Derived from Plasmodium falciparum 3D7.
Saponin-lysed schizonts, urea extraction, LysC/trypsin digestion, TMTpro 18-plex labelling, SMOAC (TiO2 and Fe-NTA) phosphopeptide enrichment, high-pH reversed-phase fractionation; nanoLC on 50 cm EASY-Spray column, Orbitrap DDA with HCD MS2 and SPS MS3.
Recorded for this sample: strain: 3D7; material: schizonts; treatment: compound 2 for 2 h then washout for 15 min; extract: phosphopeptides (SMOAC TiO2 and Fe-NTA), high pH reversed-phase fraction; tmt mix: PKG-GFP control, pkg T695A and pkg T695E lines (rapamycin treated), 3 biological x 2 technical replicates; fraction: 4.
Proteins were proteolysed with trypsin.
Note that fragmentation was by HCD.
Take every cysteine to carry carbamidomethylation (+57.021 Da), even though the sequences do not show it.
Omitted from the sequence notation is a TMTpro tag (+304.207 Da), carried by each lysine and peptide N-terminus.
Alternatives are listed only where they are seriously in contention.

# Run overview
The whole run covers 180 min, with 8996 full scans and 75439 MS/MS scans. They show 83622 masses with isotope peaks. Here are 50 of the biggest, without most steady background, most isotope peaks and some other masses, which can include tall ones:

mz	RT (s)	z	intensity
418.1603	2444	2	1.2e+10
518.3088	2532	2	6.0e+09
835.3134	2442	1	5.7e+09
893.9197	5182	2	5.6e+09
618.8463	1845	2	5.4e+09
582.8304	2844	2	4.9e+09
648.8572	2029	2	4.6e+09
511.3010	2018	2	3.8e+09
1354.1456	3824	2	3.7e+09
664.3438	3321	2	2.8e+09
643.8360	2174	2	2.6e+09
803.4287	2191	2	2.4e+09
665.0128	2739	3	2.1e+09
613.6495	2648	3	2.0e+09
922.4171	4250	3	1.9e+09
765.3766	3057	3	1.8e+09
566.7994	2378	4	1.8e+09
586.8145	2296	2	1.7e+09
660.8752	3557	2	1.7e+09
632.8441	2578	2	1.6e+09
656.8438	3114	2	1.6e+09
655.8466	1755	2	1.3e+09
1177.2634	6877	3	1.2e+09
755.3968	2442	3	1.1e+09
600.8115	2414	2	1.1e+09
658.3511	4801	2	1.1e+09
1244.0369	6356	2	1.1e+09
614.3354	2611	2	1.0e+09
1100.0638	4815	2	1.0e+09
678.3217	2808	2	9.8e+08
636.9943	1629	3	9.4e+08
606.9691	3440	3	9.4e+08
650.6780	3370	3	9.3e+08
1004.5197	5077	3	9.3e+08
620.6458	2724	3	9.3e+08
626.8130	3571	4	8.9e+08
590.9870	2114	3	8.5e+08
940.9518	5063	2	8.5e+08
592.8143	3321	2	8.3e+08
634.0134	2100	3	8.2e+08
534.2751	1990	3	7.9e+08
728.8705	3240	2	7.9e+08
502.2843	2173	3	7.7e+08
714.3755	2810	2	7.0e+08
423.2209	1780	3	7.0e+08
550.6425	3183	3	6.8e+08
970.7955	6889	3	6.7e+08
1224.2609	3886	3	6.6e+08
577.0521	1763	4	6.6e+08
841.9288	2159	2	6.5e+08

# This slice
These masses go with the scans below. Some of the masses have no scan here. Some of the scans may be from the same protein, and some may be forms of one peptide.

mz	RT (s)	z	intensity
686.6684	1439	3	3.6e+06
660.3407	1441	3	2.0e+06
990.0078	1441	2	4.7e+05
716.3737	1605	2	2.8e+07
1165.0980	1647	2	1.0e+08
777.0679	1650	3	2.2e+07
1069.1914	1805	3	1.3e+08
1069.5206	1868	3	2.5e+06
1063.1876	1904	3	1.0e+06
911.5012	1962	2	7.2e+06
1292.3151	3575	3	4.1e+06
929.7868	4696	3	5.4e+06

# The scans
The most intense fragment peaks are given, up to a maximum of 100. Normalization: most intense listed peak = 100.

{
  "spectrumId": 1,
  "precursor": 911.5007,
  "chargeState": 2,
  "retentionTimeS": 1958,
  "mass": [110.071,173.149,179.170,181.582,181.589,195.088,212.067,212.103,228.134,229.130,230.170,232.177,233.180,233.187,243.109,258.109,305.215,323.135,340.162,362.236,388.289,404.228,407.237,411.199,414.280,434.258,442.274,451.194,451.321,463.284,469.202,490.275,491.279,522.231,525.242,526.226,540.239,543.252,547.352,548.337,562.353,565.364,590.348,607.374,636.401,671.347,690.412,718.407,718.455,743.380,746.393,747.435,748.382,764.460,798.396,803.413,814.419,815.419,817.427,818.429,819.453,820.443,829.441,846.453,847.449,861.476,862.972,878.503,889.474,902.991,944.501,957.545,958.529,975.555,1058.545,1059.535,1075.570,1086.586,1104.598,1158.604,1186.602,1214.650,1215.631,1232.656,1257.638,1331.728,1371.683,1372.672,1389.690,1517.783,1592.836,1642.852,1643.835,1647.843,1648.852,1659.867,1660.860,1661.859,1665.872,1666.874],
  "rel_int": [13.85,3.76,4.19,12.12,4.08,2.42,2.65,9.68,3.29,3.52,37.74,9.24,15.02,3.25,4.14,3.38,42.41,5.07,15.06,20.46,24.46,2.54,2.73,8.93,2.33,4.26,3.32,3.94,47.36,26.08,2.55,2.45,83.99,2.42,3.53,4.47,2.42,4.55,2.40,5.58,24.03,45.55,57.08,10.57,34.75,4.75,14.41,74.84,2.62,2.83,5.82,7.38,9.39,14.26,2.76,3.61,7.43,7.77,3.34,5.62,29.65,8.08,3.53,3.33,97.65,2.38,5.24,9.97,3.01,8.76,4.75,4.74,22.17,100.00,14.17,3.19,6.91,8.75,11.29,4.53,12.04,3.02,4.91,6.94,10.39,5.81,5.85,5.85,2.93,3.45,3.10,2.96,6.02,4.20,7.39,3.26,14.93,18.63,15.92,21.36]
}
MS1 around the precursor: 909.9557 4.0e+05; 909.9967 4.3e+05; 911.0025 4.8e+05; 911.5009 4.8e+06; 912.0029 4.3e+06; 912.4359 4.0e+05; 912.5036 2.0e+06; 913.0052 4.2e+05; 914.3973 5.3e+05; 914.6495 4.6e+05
Fragment annotation: 451.321 (y1+) | 565.364 (y2+) | 636.401 (y3+) | 764.460 (y4+) | 878.503 (y5+) | 975.555 (y6+) | 1104.598 (y7+) | 1232.656 (y8+) | 1331.728 (y9+) | 362.236 (b1+) | 491.279 (b2+) | 590.348 (b3+) | 718.407 (b4+) | 847.449 (b5+) | 944.501 (b6+) | 1058.545 (b7+) | 1186.602 (b8+) | 1257.638 (b9+) | 1371.683 (b10+) | 547.352 (y2-H2O+) | 548.337 (y2-NH3+) | 747.435 (y4-NH3+) | 861.476 (y5-NH3+) | 958.529 (y6-NH3+) | 1086.586 (y7-H2O+) | 1214.650 (y8-H2O+) | 1215.631 (y8-NH3+) | 829.441 (b5-H2O+) | 463.284 (a2+) | 562.353 (a3+) | 690.412 (a4+) | 819.453 (a5+) | 1158.604 (a8+) | 902.991 (prec-NH3++) | 212.103 (int(PN)) | 228.134 (int(VQ)) | 243.109 (int(NQ)) | 258.109 (int(QE)) | 340.162 (int(PNQ)) | 411.199 (int(PNQA)) | 469.202 (int(QEPN)) | 525.242 (int(PNQAN)) | 305.215 (cleaved tag)
Leading candidate: GEVQEPNQANK
Match confidence: 99%

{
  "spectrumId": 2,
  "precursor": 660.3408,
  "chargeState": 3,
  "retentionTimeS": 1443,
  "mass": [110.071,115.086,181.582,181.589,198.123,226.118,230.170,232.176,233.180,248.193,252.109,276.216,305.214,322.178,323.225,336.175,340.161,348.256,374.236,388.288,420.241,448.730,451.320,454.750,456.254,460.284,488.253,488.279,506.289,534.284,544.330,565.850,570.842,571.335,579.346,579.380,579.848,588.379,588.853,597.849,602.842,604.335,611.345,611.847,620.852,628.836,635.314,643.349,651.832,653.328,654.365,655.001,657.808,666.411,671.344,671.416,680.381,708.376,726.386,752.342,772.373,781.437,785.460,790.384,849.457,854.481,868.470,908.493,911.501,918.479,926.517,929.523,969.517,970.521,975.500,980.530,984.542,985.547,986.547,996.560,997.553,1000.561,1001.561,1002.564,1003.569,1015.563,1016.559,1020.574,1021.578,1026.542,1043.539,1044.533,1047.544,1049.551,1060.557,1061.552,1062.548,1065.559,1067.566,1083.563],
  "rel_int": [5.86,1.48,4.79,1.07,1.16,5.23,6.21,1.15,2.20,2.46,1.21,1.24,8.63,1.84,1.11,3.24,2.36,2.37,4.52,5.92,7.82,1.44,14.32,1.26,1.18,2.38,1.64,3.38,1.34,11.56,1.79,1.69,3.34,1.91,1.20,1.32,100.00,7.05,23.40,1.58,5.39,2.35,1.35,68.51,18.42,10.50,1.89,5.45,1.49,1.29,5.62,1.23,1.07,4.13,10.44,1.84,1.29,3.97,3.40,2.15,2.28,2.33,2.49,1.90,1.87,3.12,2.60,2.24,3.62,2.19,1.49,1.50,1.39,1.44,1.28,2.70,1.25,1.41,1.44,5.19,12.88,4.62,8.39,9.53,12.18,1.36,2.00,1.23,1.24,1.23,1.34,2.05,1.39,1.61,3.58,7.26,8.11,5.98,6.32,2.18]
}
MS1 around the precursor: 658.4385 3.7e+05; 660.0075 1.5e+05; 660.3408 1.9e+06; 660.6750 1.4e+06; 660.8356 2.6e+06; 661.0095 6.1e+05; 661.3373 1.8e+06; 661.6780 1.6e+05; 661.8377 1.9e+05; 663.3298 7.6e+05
Fragment annotation: 451.320 (y1+) | 579.380 (y2+) | 666.411 (y3+) | 781.437 (y4+) | 868.470 (y5+) | 969.517 (y6+) | 1083.563 (y7+) | 420.241 (b1+) | 534.284 (b2+) | 671.344 (b3+) | 336.175 (b3++) | 448.730 (b5++) | 1065.559 (y7-H2O+) | 653.328 (b3-H2O+) | 506.289 (a2+) | 643.349 (a3+) | 110.071 (imm. H) | 305.214 (cleaved tag) | 970.521 (y6+ isotope)
Leading candidate: N[+0.9840]NHPQNTSDSQK
Match confidence: 95%

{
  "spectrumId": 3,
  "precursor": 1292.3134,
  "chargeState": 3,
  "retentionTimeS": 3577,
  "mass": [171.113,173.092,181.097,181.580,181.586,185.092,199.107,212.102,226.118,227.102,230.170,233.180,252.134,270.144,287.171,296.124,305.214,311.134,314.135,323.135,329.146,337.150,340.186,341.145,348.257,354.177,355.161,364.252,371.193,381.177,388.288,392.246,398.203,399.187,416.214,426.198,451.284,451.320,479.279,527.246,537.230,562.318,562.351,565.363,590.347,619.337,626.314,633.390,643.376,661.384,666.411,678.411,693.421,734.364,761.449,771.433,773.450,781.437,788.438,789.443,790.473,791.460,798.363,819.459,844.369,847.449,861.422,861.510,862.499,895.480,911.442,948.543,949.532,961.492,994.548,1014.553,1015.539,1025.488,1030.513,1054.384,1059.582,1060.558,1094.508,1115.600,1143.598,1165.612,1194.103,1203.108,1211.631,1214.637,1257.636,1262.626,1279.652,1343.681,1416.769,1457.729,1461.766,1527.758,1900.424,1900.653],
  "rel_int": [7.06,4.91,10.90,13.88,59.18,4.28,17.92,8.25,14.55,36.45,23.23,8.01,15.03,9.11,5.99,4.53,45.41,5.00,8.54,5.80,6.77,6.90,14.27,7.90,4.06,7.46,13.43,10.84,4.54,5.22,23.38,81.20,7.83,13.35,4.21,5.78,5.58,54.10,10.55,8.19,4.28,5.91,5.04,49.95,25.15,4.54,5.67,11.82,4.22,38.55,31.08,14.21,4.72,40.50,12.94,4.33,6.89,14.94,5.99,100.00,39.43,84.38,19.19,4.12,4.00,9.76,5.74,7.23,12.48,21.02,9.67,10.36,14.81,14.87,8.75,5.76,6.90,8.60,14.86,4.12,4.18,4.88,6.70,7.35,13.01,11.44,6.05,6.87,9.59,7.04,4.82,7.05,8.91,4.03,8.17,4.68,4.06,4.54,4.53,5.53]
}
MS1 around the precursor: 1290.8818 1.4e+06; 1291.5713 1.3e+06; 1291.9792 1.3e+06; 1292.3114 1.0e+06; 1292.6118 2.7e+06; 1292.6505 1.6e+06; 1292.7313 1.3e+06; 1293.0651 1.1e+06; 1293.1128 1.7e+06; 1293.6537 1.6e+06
Fragment annotation: 451.320 (y1+) | 565.363 (y2+) | 791.460 (y4+) | 862.499 (y5+) | 949.532 (y6+) | 1416.769 (y10+) | 392.246 (b1+) | 590.347 (b3+) | 661.384 (b4+) | 789.443 (b5+) | 1015.539 (b7+) | 1143.598 (b8+) | 1214.637 (b9+) | 1343.681 (b10+) | 1457.729 (b11+) | 773.450 (y4-H2O+) | 1059.582 (y7-H2O+) | 1060.558 (y7-NH3+) | 643.376 (b4-H2O+) | 771.433 (b5-H2O+) | 364.252 (a1+) | 562.351 (a3+) | 633.390 (a4+) | 761.449 (a5+) | 1115.600 (a8+) | 252.134 (int(PTA-H2O)) | 270.144 (int(PTA)) | 296.124 (int(ESP-H2O)) | 311.134 (int(EQA-H2O)) | 314.135 (int(ESP)) | 323.135 (int(PEN-H2O)) | 329.146 (int(EQA)) | 337.150 (int(QPE-H2O)) | 340.186 (int(PEL)) | 341.145 (int(PEN)) | 355.161 (int(QPE)) | 371.193 (int(ELQ)) | 398.203 (int(PTAQ)) | 399.187 (int(PTAE)) | 426.198 (int(AQPE)) | 527.246 (int(PTAEQ)) | 626.314 (int(PELQSA)) | 305.214 (cleaved tag)
Leading candidate: SPTAQPEQAENSAPTAEQTESPELQSAPENK
Match confidence: 99%

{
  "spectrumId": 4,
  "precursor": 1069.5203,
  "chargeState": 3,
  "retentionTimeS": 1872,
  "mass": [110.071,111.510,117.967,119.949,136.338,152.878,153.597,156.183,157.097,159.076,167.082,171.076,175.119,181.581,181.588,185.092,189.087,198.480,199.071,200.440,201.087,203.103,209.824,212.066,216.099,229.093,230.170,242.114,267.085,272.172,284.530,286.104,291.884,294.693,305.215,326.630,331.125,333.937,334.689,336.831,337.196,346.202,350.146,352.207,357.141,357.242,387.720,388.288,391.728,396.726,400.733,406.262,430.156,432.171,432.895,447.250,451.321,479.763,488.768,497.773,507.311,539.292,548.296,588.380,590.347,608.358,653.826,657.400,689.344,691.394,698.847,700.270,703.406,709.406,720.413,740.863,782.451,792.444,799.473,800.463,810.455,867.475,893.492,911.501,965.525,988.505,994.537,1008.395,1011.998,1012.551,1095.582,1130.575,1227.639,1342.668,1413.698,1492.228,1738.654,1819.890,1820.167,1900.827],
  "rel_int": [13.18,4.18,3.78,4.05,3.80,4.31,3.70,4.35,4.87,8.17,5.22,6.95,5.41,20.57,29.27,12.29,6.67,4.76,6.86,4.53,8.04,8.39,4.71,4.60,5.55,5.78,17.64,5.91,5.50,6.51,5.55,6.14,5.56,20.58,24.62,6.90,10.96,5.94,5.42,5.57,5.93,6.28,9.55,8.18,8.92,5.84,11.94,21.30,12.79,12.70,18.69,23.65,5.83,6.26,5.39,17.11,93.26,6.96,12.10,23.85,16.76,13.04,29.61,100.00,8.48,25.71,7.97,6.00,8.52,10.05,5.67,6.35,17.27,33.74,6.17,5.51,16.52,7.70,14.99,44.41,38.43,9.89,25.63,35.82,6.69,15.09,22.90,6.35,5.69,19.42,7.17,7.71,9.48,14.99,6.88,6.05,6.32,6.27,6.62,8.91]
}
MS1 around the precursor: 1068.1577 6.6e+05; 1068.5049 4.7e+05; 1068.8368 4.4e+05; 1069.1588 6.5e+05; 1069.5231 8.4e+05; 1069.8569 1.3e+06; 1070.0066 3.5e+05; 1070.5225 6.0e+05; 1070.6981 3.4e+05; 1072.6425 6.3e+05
Fragment annotation: 451.321 (y1+) | 588.380 (y2+) | 294.693 (y2++) | 703.406 (y3+) | 352.207 (y3++) | 800.463 (y4+) | 400.733 (y4++) | 1130.575 (y7+) | 406.262 (b1+) | 507.311 (b2+) | 608.358 (b3+) | 709.406 (b4+) | 810.455 (b5+) | 911.501 (b6+) | 1012.551 (b7+) | 1227.639 (b9+) | 1342.668 (b10+) | 1413.698 (b11+) | 782.451 (y4-H2O+) | 590.347 (b3-H2O+) | 691.394 (b4-H2O+) | 792.444 (b5-H2O+) | 893.492 (b6-H2O+) | 994.537 (b7-H2O+) | 1095.582 (b8-H2O+) | 159.076 (int(AS)) | 171.076 (int(ST-H2O)) | 185.092 (int(TT-H2O)) | 189.087 (int(ST)) | 201.087 (int(AE)) | 203.103 (int(TT)) | 216.099 (int(TN)) | 331.125 (int(TND)) | 350.146 (int(PN[+0.9840]H)) | 430.156 (int(NDAE)) | 432.171 (int(TTND)) | 110.071 (imm. H) | 305.215 (cleaved tag)
Leading candidate: TTTTTTTTNDAEASTSTSSENPN[+0.9840]HK
Match confidence: 99%

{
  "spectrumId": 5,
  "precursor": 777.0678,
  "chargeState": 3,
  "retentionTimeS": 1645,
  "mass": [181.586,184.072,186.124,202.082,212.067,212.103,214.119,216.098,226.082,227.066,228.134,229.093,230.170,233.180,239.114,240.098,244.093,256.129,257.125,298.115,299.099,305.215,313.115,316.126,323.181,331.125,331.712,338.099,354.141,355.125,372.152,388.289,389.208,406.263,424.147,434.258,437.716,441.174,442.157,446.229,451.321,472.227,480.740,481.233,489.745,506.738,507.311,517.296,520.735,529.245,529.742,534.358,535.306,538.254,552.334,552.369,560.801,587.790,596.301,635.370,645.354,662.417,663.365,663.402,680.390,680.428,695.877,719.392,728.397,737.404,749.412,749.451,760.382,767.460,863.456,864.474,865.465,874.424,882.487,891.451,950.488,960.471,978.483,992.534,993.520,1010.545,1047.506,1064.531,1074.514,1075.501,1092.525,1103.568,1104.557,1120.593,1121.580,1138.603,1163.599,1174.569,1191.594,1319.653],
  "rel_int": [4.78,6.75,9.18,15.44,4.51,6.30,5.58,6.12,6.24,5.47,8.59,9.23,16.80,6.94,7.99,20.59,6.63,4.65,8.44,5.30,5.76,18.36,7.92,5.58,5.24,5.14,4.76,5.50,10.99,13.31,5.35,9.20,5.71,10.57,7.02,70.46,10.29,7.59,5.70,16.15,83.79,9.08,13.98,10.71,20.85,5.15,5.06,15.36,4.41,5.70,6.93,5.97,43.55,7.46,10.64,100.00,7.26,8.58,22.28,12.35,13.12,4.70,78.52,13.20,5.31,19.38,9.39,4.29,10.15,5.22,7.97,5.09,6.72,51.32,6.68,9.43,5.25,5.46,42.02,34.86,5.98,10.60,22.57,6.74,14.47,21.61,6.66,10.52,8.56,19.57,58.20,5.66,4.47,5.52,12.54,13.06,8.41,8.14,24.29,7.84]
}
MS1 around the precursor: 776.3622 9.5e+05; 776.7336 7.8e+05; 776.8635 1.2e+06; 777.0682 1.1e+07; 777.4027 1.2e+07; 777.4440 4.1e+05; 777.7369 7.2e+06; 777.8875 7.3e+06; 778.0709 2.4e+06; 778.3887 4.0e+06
Fragment annotation: 451.321 (y1+) | 552.369 (y2+) | 680.428 (y3+) | 767.460 (y4+) | 882.487 (y5+) | 1010.545 (y6+) | 1138.603 (y7+) | 434.258 (b1+) | 535.306 (b2+) | 663.365 (b3+) | 891.451 (b5+) | 978.483 (b6+) | 1092.525 (b7+) | 1191.594 (b8+) | 1319.653 (b9+) | 534.358 (y2-H2O+) | 662.417 (y3-H2O+) | 663.402 (y3-NH3+) | 331.712 (y3-H2O++) | 749.451 (y4-H2O+) | 864.474 (y5-H2O+) | 865.465 (y5-NH3+) | 992.534 (y6-H2O+) | 993.520 (y6-NH3+) | 1120.593 (y7-H2O+) | 1121.580 (y7-NH3+) | 560.801 (y7-H2O++) | 517.296 (b2-H2O+) | 645.354 (b3-H2O+) | 760.382 (b4-NH3+) | 874.424 (b5-NH3+) | 960.471 (b6-H2O+) | 1074.514 (b7-H2O+) | 1075.501 (b7-NH3+) | 1174.569 (b8-NH3+) | 406.263 (a1+) | 507.311 (a2+) | 635.370 (a3+) | 863.456 (a5+) | 950.488 (a6+) | 1064.531 (a7+) | 1163.599 (a8+) | 184.072 (int(NS-H2O)) | 186.124 (int(NV-CO)) | 202.082 (int(NS)) | 214.119 (int(NV)) | 216.098 (int(SQ)) | 228.134 (int(VQ)) | 229.093 (int(NN)) | 244.093 (int(QD)) | 257.125 (int(QQ)) | 298.115 (int(NNS-H2O)) | 313.115 (int(QDS-H2O)) | 316.126 (int(NNS)) | 331.125 (int(QDS)) | 372.152 (int(QQD)) | 305.215 (cleaved tag)
Leading candidate: ETQNNSNVQQDSQTK
Match confidence: 99%

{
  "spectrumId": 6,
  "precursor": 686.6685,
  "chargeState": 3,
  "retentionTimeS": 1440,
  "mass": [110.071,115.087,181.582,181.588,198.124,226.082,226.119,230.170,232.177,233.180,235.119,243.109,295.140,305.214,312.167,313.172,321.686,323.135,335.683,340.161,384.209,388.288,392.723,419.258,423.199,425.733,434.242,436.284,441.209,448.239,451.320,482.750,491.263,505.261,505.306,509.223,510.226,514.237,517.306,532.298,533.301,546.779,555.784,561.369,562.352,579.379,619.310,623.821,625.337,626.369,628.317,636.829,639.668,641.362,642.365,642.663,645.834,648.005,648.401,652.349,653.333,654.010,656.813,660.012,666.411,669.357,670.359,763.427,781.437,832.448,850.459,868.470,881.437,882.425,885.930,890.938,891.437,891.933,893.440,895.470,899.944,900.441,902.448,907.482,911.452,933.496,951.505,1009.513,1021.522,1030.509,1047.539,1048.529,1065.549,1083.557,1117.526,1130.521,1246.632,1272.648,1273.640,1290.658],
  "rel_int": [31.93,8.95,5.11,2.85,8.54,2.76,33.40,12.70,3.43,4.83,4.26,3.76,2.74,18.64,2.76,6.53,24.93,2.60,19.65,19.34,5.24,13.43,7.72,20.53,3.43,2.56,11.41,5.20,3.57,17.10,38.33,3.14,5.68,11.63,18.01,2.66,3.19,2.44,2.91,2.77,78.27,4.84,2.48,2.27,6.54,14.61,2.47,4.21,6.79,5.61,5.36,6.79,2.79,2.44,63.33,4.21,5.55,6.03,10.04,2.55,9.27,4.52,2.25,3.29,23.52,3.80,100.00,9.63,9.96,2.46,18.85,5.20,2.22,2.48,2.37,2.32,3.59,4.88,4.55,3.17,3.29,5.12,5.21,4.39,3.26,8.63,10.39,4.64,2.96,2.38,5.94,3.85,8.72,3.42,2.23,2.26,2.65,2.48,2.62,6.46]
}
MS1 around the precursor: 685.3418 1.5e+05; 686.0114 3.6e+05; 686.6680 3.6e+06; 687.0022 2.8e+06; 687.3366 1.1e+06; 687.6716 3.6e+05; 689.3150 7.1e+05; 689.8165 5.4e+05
Fragment annotation: 451.320 (y1+) | 579.379 (y2+) | 666.411 (y3+) | 781.437 (y4+) | 868.470 (y5+) | 419.258 (b1+) | 533.301 (b2+) | 670.359 (b3+) | 335.683 (b3++) | 384.209 (b4++) | 895.470 (b5+) | 448.239 (b5++) | 1009.513 (b6+) | 505.261 (b6++) | 561.369 (y2-H2O+) | 562.352 (y2-NH3+) | 648.401 (y3-H2O+) | 763.427 (y4-H2O+) | 850.459 (y5-H2O+) | 425.733 (y5-H2O++) | 951.505 (y6-H3PO4+) | 1065.549 (y7-H3PO4+) | 1290.658 (y9-H3PO4+) | 645.834 (y9-H3PO4++) | 652.349 (b3-H2O+) | 653.333 (b3-NH3+) | 546.779 (b7-H3PO4++) | 505.306 (a2+) | 642.365 (a3+) | 654.010 (prec-H3PO4+++) | 198.124 (int(PQ-CO)) | 226.119 (int(PQ)) | 235.119 (int(HP)) | 243.109 (int(QN)) | 340.161 (int(PQN)) | 110.071 (imm. H) | 305.214 (cleaved tag)
Leading candidate: NNHPQNT[+79.9663]SDSQK
Match confidence: 50%
Other candidates: NNHPQNTS[+79.9663]DSQK - 50%

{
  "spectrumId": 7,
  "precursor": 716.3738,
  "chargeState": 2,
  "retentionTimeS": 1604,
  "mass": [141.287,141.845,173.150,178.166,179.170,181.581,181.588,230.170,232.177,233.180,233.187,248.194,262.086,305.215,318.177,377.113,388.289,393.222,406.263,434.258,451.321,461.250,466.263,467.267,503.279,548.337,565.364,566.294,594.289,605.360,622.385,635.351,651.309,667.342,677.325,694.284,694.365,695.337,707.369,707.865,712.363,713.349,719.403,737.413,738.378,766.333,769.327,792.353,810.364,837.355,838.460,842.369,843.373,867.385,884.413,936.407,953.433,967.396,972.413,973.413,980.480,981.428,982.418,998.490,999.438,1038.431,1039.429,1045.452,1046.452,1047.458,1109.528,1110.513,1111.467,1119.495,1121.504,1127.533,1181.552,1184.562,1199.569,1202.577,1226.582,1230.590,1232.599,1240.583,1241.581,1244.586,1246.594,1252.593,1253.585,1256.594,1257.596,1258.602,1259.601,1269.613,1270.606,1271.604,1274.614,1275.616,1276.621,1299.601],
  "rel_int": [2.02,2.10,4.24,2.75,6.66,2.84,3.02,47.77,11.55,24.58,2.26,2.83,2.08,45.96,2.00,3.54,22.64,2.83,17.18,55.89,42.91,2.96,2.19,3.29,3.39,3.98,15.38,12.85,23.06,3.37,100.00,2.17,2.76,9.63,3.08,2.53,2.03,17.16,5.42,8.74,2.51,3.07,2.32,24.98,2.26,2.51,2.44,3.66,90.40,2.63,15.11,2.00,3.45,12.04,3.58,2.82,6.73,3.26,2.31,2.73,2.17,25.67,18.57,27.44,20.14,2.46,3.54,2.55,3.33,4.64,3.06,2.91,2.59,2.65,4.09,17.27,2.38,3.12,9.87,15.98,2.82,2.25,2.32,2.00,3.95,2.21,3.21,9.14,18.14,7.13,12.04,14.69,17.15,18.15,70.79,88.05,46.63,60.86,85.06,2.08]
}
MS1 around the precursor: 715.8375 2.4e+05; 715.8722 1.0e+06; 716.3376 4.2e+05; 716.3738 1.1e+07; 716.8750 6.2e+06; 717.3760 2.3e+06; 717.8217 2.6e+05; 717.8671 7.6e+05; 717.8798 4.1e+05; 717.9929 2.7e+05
Fragment annotation: 451.321 (y1+) | 565.364 (y2+) | 622.385 (y3+) | 737.413 (y4+) | 838.460 (y5+) | 998.490 (y6+) | 434.258 (b1+) | 594.289 (b2+) | 695.337 (b3+) | 810.364 (b4+) | 867.385 (b5+) | 981.428 (b6+) | 548.337 (y2-NH3+) | 605.360 (y3-NH3+) | 719.403 (y4-H2O+) | 980.480 (y6-H2O+) | 677.325 (b3-H2O+) | 792.353 (b4-H2O+) | 406.263 (a1+) | 566.294 (a2+) | 667.342 (a3+) | 953.433 (a6+) | 707.369 (prec-H2O++) | 707.865 (prec-NH3++) | 377.113 (int(CTD)) | 305.215 (cleaved tag)
Leading candidate: ECTDGNK
Match confidence: 99%

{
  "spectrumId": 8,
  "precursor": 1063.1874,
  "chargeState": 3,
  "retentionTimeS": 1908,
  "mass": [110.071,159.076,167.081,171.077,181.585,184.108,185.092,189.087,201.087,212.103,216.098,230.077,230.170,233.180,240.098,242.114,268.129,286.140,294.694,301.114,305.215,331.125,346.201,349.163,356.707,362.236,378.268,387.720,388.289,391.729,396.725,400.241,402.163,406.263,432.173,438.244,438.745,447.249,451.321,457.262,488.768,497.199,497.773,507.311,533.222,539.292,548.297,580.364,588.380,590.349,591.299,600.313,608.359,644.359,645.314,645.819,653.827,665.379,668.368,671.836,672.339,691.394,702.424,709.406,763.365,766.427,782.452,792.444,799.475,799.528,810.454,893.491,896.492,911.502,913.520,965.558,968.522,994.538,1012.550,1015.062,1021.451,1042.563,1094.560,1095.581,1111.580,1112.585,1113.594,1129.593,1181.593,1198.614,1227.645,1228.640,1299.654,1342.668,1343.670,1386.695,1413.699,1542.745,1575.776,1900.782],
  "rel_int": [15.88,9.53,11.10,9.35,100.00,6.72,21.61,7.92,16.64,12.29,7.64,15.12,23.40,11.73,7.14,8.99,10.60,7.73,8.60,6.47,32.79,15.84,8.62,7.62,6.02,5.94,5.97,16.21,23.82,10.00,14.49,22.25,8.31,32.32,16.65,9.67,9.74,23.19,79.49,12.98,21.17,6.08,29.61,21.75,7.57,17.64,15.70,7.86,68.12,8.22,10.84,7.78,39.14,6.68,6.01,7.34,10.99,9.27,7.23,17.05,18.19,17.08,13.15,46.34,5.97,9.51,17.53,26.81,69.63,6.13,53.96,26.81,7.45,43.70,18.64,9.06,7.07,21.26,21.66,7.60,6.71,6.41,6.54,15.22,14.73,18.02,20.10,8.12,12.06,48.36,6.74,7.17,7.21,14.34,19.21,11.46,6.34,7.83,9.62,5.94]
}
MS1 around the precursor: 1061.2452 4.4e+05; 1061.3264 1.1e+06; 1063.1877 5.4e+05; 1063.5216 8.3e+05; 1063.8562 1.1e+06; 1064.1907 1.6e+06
Fragment annotation: 451.321 (y1+) | 588.380 (y2+) | 294.694 (y2++) | 702.424 (y3+) | 799.475 (y4+) | 400.241 (y4++) | 913.520 (y5+) | 457.262 (y5++) | 1042.563 (y6+) | 1111.580 (y7+) | 1198.614 (y8+) | 1299.654 (y9+) | 1386.695 (y10+) | 406.263 (b1+) | 507.311 (b2+) | 608.359 (b3+) | 709.406 (b4+) | 810.454 (b5+) | 911.502 (b6+) | 1012.550 (b7+) | 1113.594 (b8+) | 1227.645 (b9+) | 1342.668 (b10+) | 1413.699 (b11+) | 1542.745 (b12+) | 782.452 (y4-NH3+) | 391.729 (y4-NH3++) | 896.492 (y5-NH3+) | 1094.560 (y7-NH3+) | 1181.593 (y8-NH3+) | 591.299 (y8-NH3++) | 590.349 (b3-H2O+) | 691.394 (b4-H2O+) | 792.444 (b5-H2O+) | 893.491 (b6-H2O+) | 994.538 (b7-H2O+) | 1095.581 (b8-H2O+) | 378.268 (a1+) | 580.364 (a3+) | 159.076 (int(AS)) | 171.077 (int(ST-H2O)) | 184.108 (int(NP-CO)) | 189.087 (int(ST)) | 201.087 (int(AE)) | 212.103 (int(NP)) | 216.098 (int(TN)) | 230.077 (int(ND)) | 301.114 (int(NDA)) | 331.125 (int(TND)) | 349.163 (int(PNH)) | 402.163 (int(TNDA)) | 432.173 (int(TTND)) | 110.071 (imm. H) | 305.215 (cleaved tag) | 1112.585 (y7+ isotope) | 1228.640 (b9+ isotope) | 1343.670 (b10+ isotope)
Leading candidate: TTTTTTTTNDAEASTSTSS[-18.0106]ENPNHK
Match confidence: 45%
Other candidates: TTTTTTTTNDAEASTSTS[-18.0106]SENPNHK - 40%

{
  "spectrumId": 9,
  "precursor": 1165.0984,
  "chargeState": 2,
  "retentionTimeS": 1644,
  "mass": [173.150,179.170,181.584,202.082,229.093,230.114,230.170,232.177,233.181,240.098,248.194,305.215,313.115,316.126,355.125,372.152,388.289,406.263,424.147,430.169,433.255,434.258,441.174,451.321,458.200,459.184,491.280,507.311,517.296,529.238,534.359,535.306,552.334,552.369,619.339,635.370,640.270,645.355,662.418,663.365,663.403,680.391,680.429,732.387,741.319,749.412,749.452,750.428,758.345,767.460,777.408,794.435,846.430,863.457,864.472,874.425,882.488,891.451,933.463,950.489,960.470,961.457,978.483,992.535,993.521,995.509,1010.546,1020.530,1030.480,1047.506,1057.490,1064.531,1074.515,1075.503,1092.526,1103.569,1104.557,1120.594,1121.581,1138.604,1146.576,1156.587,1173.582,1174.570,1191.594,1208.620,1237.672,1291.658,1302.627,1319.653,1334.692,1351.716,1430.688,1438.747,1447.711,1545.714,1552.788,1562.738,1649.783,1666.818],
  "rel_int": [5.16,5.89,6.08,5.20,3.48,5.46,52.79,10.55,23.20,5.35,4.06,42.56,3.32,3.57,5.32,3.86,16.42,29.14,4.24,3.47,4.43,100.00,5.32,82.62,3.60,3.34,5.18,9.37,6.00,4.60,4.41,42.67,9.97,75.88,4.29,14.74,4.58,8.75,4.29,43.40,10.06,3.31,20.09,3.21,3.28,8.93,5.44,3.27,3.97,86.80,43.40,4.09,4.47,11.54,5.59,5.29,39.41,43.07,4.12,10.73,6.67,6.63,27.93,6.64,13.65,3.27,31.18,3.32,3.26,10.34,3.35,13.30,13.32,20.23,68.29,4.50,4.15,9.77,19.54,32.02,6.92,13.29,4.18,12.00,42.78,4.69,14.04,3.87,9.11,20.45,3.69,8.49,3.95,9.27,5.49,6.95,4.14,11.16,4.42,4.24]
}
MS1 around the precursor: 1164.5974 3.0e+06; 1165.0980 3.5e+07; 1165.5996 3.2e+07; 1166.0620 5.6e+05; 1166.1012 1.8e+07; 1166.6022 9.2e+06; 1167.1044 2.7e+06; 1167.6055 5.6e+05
The same neutral mass as scan 5, in a different charge state and at about the same time. Recurring here: that scan's b9+, y1+, y2+, y3+, y4+, y5+, y6+ and y7+.
Fragment annotation: 451.321 (y1+) | 552.369 (y2+) | 680.429 (y3+) | 767.460 (y4+) | 882.488 (y5+) | 1010.546 (y6+) | 1138.604 (y7+) | 1237.672 (y8+) | 619.339 (y8++) | 1351.716 (y9+) | 1438.747 (y10+) | 1552.788 (y11+) | 434.258 (b1+) | 535.306 (b2+) | 663.365 (b3+) | 777.408 (b4+) | 891.451 (b5+) | 978.483 (b6+) | 1092.526 (b7+) | 1191.594 (b8+) | 1319.653 (b9+) | 1447.711 (b10+) | 1562.738 (b11+) | 1649.783 (b12+) | 534.359 (y2-H2O+) | 662.418 (y3-H2O+) | 663.403 (y3-NH3+) | 749.452 (y4-H2O+) | 750.428 (y4-NH3+) | 864.472 (y5-H2O+) | 992.535 (y6-H2O+) | 993.521 (y6-NH3+) | 1120.594 (y7-H2O+) | 1121.581 (y7-NH3+) | 1334.692 (y9-NH3+) | 517.296 (b2-H2O+) | 645.355 (b3-H2O+) | 874.425 (b5-NH3+) | 960.470 (b6-H2O+) | 961.457 (b6-NH3+) | 1074.515 (b7-H2O+) | 1075.503 (b7-NH3+) | 1173.582 (b8-H2O+) | 1174.570 (b8-NH3+) | 1302.627 (b9-NH3+) | 1430.688 (b10-NH3+) | 1545.714 (b11-NH3+) | 406.263 (a1+) | 507.311 (a2+) | 635.370 (a3+) | 749.412 (a4+) | 863.457 (a5+) | 950.489 (a6+) | 1064.531 (a7+) | 1291.658 (a9+) | 1156.587 (prec-NH3++) | 202.082 (int(NS)) | 229.093 (int(NN)) | 230.114 (int(TQ)) | 316.126 (int(NNS)) | 372.152 (int(QQD)) | 430.169 (int(NNSN)) | 458.200 (int(TQNN)) | 459.184 (int(QQDS)) | 305.215 (cleaved tag)
Leading candidate: ETQNNSNVQQDSQTK
Match confidence: 99%

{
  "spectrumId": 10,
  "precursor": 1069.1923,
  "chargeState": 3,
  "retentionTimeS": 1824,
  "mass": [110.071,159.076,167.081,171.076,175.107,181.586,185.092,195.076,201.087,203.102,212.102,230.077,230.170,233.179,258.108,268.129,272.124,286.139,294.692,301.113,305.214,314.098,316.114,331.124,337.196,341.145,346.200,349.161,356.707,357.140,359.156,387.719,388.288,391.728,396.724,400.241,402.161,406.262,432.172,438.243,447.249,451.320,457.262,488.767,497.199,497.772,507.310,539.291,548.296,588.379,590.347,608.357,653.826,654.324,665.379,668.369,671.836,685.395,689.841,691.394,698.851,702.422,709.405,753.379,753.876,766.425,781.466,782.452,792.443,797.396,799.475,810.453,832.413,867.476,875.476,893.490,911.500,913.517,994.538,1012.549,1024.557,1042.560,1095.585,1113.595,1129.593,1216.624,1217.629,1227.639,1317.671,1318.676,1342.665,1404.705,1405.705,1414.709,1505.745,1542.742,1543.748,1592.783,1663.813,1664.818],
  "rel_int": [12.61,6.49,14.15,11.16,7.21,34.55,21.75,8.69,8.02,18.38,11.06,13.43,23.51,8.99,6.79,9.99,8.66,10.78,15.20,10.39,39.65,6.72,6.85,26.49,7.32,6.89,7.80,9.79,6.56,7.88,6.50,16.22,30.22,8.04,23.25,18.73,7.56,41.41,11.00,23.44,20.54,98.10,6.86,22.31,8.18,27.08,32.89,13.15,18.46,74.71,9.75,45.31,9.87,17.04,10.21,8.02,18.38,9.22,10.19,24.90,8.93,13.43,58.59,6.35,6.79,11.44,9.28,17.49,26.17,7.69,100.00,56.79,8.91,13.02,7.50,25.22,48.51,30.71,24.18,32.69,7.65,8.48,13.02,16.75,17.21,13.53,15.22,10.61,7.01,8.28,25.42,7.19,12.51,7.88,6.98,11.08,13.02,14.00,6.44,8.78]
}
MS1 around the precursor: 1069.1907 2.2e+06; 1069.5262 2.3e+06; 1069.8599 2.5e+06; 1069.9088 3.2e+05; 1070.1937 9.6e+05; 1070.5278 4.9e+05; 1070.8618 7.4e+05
Relative to scan 4, this peptide measures about 0.98 Da lighter. The peaks in common include scan 4's b5+, b6+, b7+, b9+, b10+, y1+, y2+ and y2++. Moved by the same mass, divided by the ion's charge: scan 4's y3+ to 702.422, y4+ to 799.475, y4++ to 400.241, y7+ to 1129.593.
Fragment annotation: 451.320 (y1+) | 588.379 (y2+) | 294.692 (y2++) | 702.422 (y3+) | 799.475 (y4+) | 400.241 (y4++) | 913.517 (y5+) | 457.262 (y5++) | 1042.560 (y6+) | 1129.593 (y7+) | 1216.624 (y8+) | 1317.671 (y9+) | 1404.705 (y10+) | 1505.745 (y11+) | 753.379 (y11++) | 1592.783 (y12+) | 1663.813 (y13+) | 832.413 (y13++) | 406.262 (b1+) | 507.310 (b2+) | 608.357 (b3+) | 709.405 (b4+) | 810.453 (b5+) | 911.500 (b6+) | 1012.549 (b7+) | 1113.595 (b8+) | 1227.639 (b9+) | 1342.665 (b10+) | 1542.742 (b12+) | 685.395 (y3-NH3+) | 781.466 (y4-H2O+) | 782.452 (y4-NH3+) | 391.728 (y4-NH3++) | 1024.557 (y6-H2O+) | 590.347 (b3-H2O+) | 691.394 (b4-H2O+) | 792.443 (b5-H2O+) | 893.490 (b6-H2O+) | 994.538 (b7-H2O+) | 1095.585 (b8-H2O+) | 159.076 (int(AS)) | 175.107 (int(TT-CO)) | 185.092 (int(TT-H2O)) | 201.087 (int(AE)) | 203.102 (int(TT)) | 212.102 (int(NP)) | 230.077 (int(ND)) | 272.124 (int(AEA)) | 301.113 (int(NDA)) | 316.114 (int(DAE)) | 331.124 (int(TND)) | 341.145 (int(ENP)) | 349.161 (int(PNH)) | 359.156 (int(AEAS)) | 402.161 (int(TNDA)) | 432.172 (int(TTND)) | 110.071 (imm. H) | 305.214 (cleaved tag) | 753.876 (y11++ isotope) | 1217.629 (y8+ isotope) | 1318.676 (y9+ isotope) | 1543.748 (b12+ isotope) | 1664.818 (y13+ isotope)
Leading candidate: TTTTTTTTNDAEASTSTSSENPNHK
Match confidence: 99%

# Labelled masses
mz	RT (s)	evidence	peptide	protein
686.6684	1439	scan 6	NNHPQNT[+79.9663]SDSQK (site uncertain)	MSP2
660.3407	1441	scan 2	N[+0.9840]NHPQNTSDSQK	MSP2
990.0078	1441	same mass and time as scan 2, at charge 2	N[+0.9840]NHPQNTSDSQK	MSP2
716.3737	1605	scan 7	ECTDGNK	MSP2
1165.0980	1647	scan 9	ETQNNSNVQQDSQTK	MSP2
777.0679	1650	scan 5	ETQNNSNVQQDSQTK	MSP2
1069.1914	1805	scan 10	TTTTTTTTNDAEASTSTSSENPNHK	MSP2
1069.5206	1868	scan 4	TTTTTTTTNDAEASTSTSSENPN[+0.9840]HK	MSP2
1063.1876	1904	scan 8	TTTTTTTTNDAEASTSTSS[-18.0106]ENPNHK (site uncertain)	MSP2
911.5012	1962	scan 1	GEVQEPNQANK	MSP2
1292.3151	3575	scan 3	SPTAQPEQAENSAPTAEQTESPELQSAPENK	MSP2
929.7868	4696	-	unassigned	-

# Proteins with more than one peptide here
- Scans 1, 2, 3, 4, 5, 6, 7, 8, 9 and 10: 6 peptides of Merozoite surface protein 2 (MSP2, P50498). These scans cover residues 101-125, 135-160, 173-203 and 216-234 of its 272 residues.